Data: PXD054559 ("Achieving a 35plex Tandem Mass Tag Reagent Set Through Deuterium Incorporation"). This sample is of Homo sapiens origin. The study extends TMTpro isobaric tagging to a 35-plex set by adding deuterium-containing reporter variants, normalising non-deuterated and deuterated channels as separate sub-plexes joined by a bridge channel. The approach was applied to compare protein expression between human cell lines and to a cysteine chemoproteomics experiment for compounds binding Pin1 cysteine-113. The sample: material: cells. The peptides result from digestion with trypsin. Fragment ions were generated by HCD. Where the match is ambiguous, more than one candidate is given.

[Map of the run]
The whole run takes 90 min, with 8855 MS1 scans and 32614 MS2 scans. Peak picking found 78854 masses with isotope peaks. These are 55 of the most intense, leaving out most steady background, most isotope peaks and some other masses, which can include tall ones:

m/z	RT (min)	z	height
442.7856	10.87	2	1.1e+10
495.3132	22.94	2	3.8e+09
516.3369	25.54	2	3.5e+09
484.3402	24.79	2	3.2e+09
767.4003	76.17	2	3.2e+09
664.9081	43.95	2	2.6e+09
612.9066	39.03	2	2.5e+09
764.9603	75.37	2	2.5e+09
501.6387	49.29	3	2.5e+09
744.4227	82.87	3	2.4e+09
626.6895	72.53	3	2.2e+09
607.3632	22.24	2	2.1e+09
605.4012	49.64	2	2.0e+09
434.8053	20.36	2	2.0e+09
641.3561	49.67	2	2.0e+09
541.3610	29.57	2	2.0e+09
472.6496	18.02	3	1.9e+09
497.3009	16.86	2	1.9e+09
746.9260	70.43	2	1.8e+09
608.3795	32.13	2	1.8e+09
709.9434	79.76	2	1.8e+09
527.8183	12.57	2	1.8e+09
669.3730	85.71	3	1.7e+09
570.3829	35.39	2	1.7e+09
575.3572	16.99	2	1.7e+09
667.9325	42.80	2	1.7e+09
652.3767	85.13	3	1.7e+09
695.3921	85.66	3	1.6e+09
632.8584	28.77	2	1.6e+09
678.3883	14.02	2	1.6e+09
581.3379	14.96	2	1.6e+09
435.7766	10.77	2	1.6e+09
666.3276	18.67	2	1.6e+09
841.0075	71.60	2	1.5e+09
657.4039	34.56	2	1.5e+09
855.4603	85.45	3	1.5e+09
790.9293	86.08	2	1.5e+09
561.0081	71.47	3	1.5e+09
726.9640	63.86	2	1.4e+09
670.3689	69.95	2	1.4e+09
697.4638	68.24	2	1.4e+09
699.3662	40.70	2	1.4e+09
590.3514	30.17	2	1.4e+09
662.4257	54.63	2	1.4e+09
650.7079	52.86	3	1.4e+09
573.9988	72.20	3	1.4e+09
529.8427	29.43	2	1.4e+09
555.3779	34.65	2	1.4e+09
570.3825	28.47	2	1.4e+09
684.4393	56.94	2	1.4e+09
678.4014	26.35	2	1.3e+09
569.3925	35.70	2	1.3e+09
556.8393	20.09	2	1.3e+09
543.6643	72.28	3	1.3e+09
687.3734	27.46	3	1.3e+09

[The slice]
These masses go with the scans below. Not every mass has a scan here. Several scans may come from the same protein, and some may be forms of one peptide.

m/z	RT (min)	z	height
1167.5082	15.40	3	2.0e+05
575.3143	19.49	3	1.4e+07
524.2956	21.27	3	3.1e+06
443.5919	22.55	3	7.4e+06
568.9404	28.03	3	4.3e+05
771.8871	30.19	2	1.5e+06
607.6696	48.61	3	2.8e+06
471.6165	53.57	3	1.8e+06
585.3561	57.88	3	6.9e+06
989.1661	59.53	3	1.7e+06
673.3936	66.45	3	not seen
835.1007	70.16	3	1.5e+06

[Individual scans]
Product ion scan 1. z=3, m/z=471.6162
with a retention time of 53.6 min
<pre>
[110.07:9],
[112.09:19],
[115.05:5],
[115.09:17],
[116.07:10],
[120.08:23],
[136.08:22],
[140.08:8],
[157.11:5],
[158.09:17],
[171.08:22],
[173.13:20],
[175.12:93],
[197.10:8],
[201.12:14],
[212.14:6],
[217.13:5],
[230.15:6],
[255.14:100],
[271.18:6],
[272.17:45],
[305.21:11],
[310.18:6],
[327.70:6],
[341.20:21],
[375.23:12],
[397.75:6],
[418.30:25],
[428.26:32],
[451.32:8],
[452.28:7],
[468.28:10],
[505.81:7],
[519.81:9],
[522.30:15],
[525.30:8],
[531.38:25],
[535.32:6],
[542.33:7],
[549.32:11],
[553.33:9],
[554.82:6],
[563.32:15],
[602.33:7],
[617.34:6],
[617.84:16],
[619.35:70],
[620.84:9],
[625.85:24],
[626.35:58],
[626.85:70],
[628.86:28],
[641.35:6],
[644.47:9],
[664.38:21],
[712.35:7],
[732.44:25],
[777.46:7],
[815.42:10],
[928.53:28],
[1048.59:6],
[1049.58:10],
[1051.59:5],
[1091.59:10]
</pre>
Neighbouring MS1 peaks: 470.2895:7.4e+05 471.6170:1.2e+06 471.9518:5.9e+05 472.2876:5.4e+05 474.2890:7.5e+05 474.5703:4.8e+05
Marked peaks: 112.09: immonium R-NH3, 120.08: immonium F, 136.08: immonium Y, 157.11: y1-H2O, 158.09: y1-NH3, 175.12: y1, 271.18: y2-NH3, 305.21: cleaved tag, 310.18: y5^2+, 341.20: b3^2+, 375.23: y3, 397.75: b4^2+, 468.28: b1, 519.81: b6^2+, 522.30: y4, 525.30: b2, 554.82: b7-NH3^2+, 563.32: b7^2+, 602.33: y5-NH3, 619.35: y5, 664.38: b3-NH3, 732.44: y6, 777.46: b4-NH3, 928.53: y8-NH3
What it could be:
1. [+304.2071]-YGRLPFSIR (99%)

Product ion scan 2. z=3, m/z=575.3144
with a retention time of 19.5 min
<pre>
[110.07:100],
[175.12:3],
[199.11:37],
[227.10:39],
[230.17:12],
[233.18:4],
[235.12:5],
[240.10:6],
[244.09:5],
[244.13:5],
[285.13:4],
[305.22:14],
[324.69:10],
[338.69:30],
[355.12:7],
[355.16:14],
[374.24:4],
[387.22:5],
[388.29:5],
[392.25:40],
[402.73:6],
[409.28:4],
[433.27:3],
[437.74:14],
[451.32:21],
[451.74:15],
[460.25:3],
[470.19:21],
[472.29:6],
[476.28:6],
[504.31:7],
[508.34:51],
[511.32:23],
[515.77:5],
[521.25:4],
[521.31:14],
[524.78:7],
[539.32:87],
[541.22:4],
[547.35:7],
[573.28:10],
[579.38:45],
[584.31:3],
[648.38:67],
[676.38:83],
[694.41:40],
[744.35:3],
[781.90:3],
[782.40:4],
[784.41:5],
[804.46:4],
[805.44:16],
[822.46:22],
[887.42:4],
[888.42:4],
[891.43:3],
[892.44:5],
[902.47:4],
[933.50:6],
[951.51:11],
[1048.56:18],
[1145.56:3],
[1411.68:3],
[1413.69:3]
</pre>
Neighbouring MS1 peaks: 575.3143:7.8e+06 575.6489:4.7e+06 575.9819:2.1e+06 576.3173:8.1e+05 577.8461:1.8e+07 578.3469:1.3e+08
Marked peaks: 110.07: immonium H, 199.11: int(PE-CO), 227.10: int(PE), 235.12: int(HP), 244.09: int(QD), 285.13: int(FH), 305.22: cleaved tag, 338.69: b3^2+, 355.16: int(PEQ), 387.22: b4^2+, 392.25: b1, 402.73: y5-H2O^2+, 451.32: y1, 451.74: b5^2+, 470.19: int(PEQD), 508.34: y2, 511.32: a2, 515.77: b6^2+, 521.31: b2-H2O, 524.78: y7^2+, 539.32: b2, 541.22: int(PEQDA), 573.28: b7^2+, 579.38: y3, 584.31: y8-H2O^2+, 648.38: a3, 676.38: b3, 694.41: y4, 804.46: y5-H2O, 805.44: y5-NH3, 822.46: y5, 902.47: b5, 933.50: y6-H2O, 951.51: y6, 1048.56: y7, 1145.56: b7
What it could be:
1. [+304.2071]-SFHPEQDAGK[+304.2071] (99%)

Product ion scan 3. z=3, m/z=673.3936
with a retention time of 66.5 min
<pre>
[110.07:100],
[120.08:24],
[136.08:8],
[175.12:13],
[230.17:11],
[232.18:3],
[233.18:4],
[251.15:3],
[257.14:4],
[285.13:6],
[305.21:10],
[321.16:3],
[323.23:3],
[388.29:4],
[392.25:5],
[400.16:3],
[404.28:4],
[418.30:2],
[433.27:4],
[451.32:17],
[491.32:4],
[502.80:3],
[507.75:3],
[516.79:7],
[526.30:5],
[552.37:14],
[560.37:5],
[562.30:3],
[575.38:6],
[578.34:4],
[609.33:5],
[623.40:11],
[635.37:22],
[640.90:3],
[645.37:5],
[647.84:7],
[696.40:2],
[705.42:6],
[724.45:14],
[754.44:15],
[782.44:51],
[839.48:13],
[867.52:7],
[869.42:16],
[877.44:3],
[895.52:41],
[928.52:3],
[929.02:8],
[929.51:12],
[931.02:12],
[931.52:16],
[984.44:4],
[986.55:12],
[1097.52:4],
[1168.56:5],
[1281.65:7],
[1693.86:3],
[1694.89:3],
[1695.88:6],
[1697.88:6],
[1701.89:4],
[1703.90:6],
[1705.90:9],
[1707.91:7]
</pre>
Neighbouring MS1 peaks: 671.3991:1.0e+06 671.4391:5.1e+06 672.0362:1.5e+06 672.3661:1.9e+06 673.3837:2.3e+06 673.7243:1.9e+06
Marked peaks: 136.08: immonium Y, 175.12: y1, 305.21: cleaved tag, 321.16: y2-NH3, 575.38: b5^2+, 609.33: y5, 640.90: b6^2+, 696.40: b7-H2O^2+, 705.42: b7^2+, 869.42: y7, 984.44: y8, 1097.52: y9, 1168.56: y10, 1281.65: y11
What it could be:
1. [+304.2071]-K[+304.2071]LALDMEISAYR (90%)

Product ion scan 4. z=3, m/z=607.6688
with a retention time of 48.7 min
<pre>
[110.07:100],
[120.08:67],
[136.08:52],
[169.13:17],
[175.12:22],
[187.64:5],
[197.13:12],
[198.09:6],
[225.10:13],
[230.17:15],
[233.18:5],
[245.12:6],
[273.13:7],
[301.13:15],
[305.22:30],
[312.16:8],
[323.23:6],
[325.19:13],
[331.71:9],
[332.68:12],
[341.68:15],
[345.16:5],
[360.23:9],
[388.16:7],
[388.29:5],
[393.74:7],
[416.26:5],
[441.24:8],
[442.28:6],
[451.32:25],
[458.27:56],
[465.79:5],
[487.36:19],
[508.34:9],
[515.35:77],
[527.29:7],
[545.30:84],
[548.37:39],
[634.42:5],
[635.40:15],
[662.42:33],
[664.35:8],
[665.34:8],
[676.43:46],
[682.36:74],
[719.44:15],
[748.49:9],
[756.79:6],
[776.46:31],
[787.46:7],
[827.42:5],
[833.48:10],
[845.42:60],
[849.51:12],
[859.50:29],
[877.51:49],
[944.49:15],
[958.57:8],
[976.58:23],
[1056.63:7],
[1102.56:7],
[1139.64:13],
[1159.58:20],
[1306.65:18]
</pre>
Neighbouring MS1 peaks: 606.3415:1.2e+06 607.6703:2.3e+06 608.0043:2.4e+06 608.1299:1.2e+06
Marked peaks: 110.07: immonium H, 120.08: immonium F, 136.08: immonium Y, 169.13: int(PV-CO), 175.12: y1, 197.13: int(PV), 225.10: int(HS), 245.12: y2-NH3, 273.13: int(YH-CO), 301.13: int(YH), 305.22: cleaved tag, 332.68: y6-H2O^2+, 341.68: y6^2+, 388.16: int(YHS), 441.24: y4-NH3, 458.27: y4, 487.36: a2, 515.35: b2, 527.29: y5-H2O, 545.30: y5, 634.42: a3, 662.42: b3, 664.35: y6-H2O, 665.34: y6-NH3, 682.36: y6, 719.44: b4, 776.46: b5, 827.42: y7-H2O, 845.42: y7, 849.51: a6, 859.50: b6-H2O, 877.51: b6, 944.49: y8, 958.57: b7-H2O, 976.58: b7, 1102.56: y10, 1139.64: b8, 1159.58: y11, 1306.65: y12
What it could be:
1. [+304.2071]-PIFGGTVYHSPVSR (99%)

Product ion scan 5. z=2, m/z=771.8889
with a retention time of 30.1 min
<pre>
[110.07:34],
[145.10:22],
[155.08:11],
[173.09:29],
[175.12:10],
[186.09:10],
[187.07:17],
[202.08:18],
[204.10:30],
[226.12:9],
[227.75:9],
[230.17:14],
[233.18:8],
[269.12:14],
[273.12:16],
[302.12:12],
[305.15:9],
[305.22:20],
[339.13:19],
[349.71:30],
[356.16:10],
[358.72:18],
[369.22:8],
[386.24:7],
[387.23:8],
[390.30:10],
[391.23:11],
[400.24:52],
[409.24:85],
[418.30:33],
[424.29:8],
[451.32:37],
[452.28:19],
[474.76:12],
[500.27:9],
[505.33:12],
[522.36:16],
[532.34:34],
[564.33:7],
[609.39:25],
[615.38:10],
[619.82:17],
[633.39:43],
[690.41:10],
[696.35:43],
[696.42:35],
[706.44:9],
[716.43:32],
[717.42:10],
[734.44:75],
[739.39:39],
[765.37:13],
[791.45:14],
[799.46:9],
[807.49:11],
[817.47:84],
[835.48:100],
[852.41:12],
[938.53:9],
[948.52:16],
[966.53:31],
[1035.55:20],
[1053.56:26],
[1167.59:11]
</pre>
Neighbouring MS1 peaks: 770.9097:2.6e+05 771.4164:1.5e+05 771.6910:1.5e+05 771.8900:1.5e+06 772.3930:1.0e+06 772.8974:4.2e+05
Marked peaks: 145.10: int(AT-CO), 155.08: int(AT-H2O), 173.09: int(AT), 186.09: y2-H2O, 187.07: y2-NH3, 202.08: int(SN), 204.10: y2, 273.12: int(SNA), 305.15: y3, 305.22: cleaved tag, 390.30: a1, 418.30: b1, 532.34: b2, 615.38: b3-H2O, 633.39: b3, 706.44: a4, 716.43: b4-H2O, 717.42: b4-NH3, 734.44: b4, 807.49: a5, 817.47: b5-H2O, 835.48: b5, 938.53: a6, 948.52: b6-H2O, 966.53: b6, 1035.55: b7-H2O, 1053.56: b7, 1167.59: b8
What it could be:
1. [+304.2071]-LNTTTMSNATAN (99%)

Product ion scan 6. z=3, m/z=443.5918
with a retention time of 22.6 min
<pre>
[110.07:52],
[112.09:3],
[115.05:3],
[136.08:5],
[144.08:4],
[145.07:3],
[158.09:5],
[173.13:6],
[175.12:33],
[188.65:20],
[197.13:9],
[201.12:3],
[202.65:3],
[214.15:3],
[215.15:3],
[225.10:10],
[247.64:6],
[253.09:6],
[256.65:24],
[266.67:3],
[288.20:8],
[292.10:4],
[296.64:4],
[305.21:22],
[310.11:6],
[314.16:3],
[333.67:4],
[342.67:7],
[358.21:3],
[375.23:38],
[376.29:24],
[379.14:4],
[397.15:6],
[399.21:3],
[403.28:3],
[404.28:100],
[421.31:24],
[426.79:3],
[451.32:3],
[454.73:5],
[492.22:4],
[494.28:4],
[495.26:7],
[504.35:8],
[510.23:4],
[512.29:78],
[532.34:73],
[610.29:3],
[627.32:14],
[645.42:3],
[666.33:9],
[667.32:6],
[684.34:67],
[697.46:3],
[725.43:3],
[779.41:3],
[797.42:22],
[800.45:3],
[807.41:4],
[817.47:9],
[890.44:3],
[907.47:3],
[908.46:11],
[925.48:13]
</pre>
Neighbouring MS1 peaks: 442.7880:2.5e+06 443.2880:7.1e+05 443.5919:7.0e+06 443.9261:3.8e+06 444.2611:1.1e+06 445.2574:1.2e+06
Marked peaks: 110.07: immonium H, 112.09: immonium R-NH3, 158.09: y1-NH3, 173.13: int(SL-CO), 175.12: y1, 201.12: int(SL), 225.10: int(HS), 247.64: y4-H2O^2+, 253.09: int(DH), 256.65: y4^2+, 288.20: y2, 305.21: cleaved tag, 310.11: int(GDH), 314.16: y5^2+, 333.67: y6-H2O^2+, 342.67: y6^2+, 358.21: y3-NH3, 375.23: y3, 376.29: a1, 397.15: int(GDHS), 399.21: y7^2+, 404.28: b1, 454.73: y8-NH3^2+, 494.28: y4-H2O, 495.26: y4-NH3, 504.35: a2, 512.29: y4, 532.34: b2, 610.29: y5-NH3, 627.32: y5, 645.42: b3, 666.33: y6-H2O, 667.32: y6-NH3, 684.34: y6, 779.41: y7-H2O, 797.42: y7, 800.45: b5-NH3, 817.47: b5, 907.47: y8-H2O, 908.46: y8-NH3, 925.48: y8
What it could be:
1. [+304.2071]-VQIGDHSLR (99%)

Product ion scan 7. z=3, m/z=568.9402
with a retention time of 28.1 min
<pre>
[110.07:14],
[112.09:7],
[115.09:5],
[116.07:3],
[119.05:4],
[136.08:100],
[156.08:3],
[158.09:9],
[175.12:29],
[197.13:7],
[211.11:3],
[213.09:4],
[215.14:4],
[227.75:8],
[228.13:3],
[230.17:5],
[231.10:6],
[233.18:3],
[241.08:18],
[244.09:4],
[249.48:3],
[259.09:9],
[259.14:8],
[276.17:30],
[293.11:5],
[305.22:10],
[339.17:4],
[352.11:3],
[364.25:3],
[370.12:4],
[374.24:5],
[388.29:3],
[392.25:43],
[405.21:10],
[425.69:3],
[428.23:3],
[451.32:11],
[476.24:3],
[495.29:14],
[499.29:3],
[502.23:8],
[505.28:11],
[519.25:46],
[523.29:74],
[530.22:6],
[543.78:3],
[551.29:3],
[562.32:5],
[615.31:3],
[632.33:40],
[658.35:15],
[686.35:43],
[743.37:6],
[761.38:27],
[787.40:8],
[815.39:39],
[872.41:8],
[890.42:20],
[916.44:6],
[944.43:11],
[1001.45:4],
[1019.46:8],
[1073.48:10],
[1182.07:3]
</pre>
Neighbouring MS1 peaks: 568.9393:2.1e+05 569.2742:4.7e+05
Marked peaks: 112.09: immonium R-NH3, 136.08: immonium Y, 158.09: y1-NH3, 175.12: y1, 213.09: int(ET-H2O), 228.13: int(IN), 231.10: int(ET), 241.08: int(EE-H2O), 244.09: int(NE), 259.09: int(EE), 259.14: y2-NH3, 276.17: y2, 293.11: int(YE), 305.22: cleaved tag, 364.25: a1, 392.25: b1, 405.21: y3, 495.29: a2, 502.23: y4-NH3, 505.28: b2-H2O, 519.25: y4, 523.29: b2, 615.31: y5-NH3, 632.33: y5, 658.35: a3, 686.35: b3, 743.37: y6-H2O, 761.38: y6, 787.40: a4, 815.39: b4, 872.41: y7-H2O, 890.42: y7, 916.44: a5, 944.43: b5, 1001.45: y8-H2O, 1019.46: y8, 1073.48: b6
What it could be:
1. [+304.2071]-SMYEEEINETR (99%)

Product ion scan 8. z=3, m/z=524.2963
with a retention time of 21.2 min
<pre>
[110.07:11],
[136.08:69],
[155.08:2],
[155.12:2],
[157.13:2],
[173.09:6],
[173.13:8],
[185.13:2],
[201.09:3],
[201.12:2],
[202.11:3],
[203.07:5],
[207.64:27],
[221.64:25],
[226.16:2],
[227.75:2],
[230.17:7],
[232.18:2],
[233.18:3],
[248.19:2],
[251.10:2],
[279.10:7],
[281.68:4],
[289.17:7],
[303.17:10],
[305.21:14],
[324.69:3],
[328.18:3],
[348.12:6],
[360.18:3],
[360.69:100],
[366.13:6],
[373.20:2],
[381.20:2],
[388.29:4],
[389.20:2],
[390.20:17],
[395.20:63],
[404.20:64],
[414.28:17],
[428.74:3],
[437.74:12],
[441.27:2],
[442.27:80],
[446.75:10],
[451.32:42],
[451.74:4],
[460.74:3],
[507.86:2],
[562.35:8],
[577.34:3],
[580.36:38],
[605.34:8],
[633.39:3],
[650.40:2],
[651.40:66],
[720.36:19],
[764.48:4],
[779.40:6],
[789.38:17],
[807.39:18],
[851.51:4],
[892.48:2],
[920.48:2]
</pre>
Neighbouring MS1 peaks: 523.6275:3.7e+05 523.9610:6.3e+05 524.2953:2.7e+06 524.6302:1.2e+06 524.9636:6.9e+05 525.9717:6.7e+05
Marked peaks: 110.07: immonium H, 136.08: immonium Y, 157.13: int(IA-CO), 173.09: int(AE-CO), 173.13: int(SI-CO), 185.13: int(IA), 201.09: int(AE), 201.12: int(SI), 203.07: int(DS), 221.64: b1^2+, 226.16: y1^2+, 251.10: int(YD-CO), 279.10: int(YD), 281.68: y2-H2O^2+, 303.17: b2^2+, 305.21: cleaved tag, 348.12: int(YDS-H2O), 360.69: b3^2+, 366.13: int(YDS), 395.20: b4-H2O^2+, 404.20: b4^2+, 414.28: a1, 442.27: b1, 451.32: y1, 451.74: b5-H2O^2+, 460.74: b5^2+, 562.35: y2-H2O, 577.34: a2, 580.36: y2, 605.34: b2, 633.39: y3-H2O, 651.40: y3, 720.36: b3, 764.48: y4, 779.40: a4, 789.38: b4-H2O, 807.39: b4, 851.51: y5, 892.48: a5, 920.48: b5
What it could be:
1. [+304.2071]-HYDSIAEK[+304.2071] (99%)

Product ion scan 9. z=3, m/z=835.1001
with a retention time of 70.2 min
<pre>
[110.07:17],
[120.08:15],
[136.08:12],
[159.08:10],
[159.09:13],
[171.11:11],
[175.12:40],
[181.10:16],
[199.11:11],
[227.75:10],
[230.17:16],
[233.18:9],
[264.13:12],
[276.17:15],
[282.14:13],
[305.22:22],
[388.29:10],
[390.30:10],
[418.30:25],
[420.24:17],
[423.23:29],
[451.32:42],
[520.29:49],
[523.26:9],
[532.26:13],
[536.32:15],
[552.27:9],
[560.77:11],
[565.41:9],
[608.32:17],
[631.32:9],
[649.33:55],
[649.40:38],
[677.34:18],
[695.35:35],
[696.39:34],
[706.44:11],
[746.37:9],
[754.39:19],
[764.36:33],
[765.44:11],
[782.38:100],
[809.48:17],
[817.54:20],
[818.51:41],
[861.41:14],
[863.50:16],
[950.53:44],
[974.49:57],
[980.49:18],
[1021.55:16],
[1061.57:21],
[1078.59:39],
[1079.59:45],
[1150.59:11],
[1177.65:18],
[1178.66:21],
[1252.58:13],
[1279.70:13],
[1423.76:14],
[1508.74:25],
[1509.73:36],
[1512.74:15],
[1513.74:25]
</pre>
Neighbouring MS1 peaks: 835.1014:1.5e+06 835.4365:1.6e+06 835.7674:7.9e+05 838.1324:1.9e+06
Marked peaks: 120.08: immonium F, 175.12: y1, 276.17: y2, 305.22: cleaved tag, 420.24: b1, 423.23: y3, 536.32: y4, 608.32: b3, 649.40: y5, 677.34: b4-H2O, 695.35: b4, 754.39: a5, 782.38: b5, 863.50: y7, 950.53: y8, 980.49: b7, 1061.57: y9-NH3, 1078.59: y9, 1079.59: y9 isotope, 1177.65: y10, 1178.66: y10 isotope
What it could be:
1. [+304.2071]-DTSSSPTTGSTVQSVDLIFTR (99%)

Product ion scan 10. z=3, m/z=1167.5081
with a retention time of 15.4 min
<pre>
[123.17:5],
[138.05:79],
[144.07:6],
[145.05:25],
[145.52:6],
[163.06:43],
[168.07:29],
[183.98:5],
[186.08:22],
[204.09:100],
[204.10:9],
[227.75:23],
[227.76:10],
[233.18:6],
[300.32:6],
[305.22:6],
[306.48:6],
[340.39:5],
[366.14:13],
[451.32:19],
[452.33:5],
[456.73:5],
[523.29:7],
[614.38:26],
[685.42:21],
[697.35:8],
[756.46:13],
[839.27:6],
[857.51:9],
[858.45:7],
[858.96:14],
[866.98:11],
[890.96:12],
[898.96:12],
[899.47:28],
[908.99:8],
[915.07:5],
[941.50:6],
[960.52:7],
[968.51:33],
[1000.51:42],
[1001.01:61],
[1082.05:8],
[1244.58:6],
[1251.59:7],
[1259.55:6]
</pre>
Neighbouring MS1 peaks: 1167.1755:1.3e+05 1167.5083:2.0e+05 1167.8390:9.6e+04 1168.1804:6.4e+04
Marked peaks: 138.05: HexNAc fragment oxonium, 144.07: HexNAc fragment oxonium, 168.07: HexNAc-2H2O oxonium, 186.08: HexNAc-H2O oxonium, 204.09: HexNAc oxonium, 366.14: HexHexNAc oxonium, 451.32: y1, 523.29: b2, 614.38: y2, 685.42: y3, 697.35: b4, 756.46: y4, 857.51: y5, 898.96: Y0^2+, 899.47: Y0^2+ isotope, 1000.51: Y1^2+, 1001.01: Y1^2+ isotope
What it could be:
1. [+304.2071]-AM[+15.9949]SSN[+1702.5813]ETAAYK[+304.2071] as its M+1 isotope (90%)

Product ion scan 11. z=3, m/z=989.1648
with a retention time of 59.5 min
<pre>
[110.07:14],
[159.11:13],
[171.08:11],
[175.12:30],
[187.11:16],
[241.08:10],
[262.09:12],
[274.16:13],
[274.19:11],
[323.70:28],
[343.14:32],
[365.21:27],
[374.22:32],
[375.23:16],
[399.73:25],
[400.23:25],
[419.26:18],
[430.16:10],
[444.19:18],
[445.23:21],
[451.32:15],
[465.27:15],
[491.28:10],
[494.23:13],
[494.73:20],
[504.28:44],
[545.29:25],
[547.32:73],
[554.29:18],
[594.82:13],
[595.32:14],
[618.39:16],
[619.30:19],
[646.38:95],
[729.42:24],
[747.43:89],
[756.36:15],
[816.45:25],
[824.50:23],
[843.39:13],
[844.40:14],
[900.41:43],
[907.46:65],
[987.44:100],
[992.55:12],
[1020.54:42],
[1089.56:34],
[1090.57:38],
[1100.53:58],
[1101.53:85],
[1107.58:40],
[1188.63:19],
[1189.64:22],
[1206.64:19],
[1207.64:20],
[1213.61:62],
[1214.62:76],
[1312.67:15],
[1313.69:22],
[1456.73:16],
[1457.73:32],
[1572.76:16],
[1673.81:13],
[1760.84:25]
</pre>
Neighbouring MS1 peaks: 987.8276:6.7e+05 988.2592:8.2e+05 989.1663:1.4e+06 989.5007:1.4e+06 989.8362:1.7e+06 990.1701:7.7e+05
Marked peaks: 110.07: immonium H, 159.11: int(SV-CO), 175.12: y1, 187.11: int(SV), 262.09: int(TC[+57.0215]), 274.19: y2, 375.23: y3, 419.26: b1, 494.23: y9^2+, 504.28: y4, 547.32: b2, 618.39: a3, 619.30: y5, 646.38: b3, 729.42: b4-H2O, 747.43: b4, 756.36: y6, 843.39: y7, 844.40: y7 isotope, 900.41: y8, 907.46: b5, 987.44: y9, 992.55: a6, 1020.54: b6, 1089.56: b7-H2O, 1090.57: b7-H2O isotope, 1100.53: y10, 1107.58: b7, 1188.63: b8-H2O, 1189.64: b8-H2O isotope, 1206.64: b8, 1207.64: b8 isotope, 1213.61: y11, 1214.62: y11 isotope, 1312.67: y12, 1456.73: y14
What it could be:
1. [+304.2071]-NQVTC[+57.0215]LSVSTDGSVLLSGSHDETVR (99%)

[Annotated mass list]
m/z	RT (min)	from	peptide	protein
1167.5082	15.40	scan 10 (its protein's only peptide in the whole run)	[+304.2071]-AM[+15.9949]SSN[+1702.5813]ETAAYK[+304.2071] as its M+1 isotope	STT3B (rests on one peptide)
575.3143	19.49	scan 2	[+304.2071]-SFHPEQDAGK[+304.2071]	WDR18
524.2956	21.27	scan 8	[+304.2071]-HYDSIAEK[+304.2071]	AP1AR
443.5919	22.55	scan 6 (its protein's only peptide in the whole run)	[+304.2071]-VQIGDHSLR	MTCL1 (rests on one peptide)
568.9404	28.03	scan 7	[+304.2071]-SMYEEEINETR	LMNB1
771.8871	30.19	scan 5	[+304.2071]-LNTTTMSNATAN	PRC1
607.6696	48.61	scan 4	[+304.2071]-PIFGGTVYHSPVSR	PRC1
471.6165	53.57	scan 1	[+304.2071]-YGRLPFSIR	ACO1
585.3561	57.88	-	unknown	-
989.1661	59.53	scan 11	[+304.2071]-NQVTC[+57.0215]LSVSTDGSVLLSGSHDETVR	WDR18
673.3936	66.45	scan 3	[+304.2071]-K[+304.2071]LALDMEISAYR	LMNB1
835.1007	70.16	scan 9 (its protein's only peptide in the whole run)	[+304.2071]-DTSSSPTTGSTVQSVDLIFTR	RWDD2B (rests on one peptide)

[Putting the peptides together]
- Scans 2 and 11: 2 peptides of WD repeat-containing protein 18 (WDR18, Q9BV38). These scans cover residues 254-263 and 270-294 of its 432 residues.
- Scans 3 and 7: 2 peptides of Lamin-B1 (LMNB1, P20700). These scans cover residues 210-220 and 367-378 of its 586 residues.
- Scans 4 and 5: 2 peptides of Protein regulator of cytokinesis 1 (PRC1, O43663). These scans cover residues 488-499 and 504-517 of its 620 residues.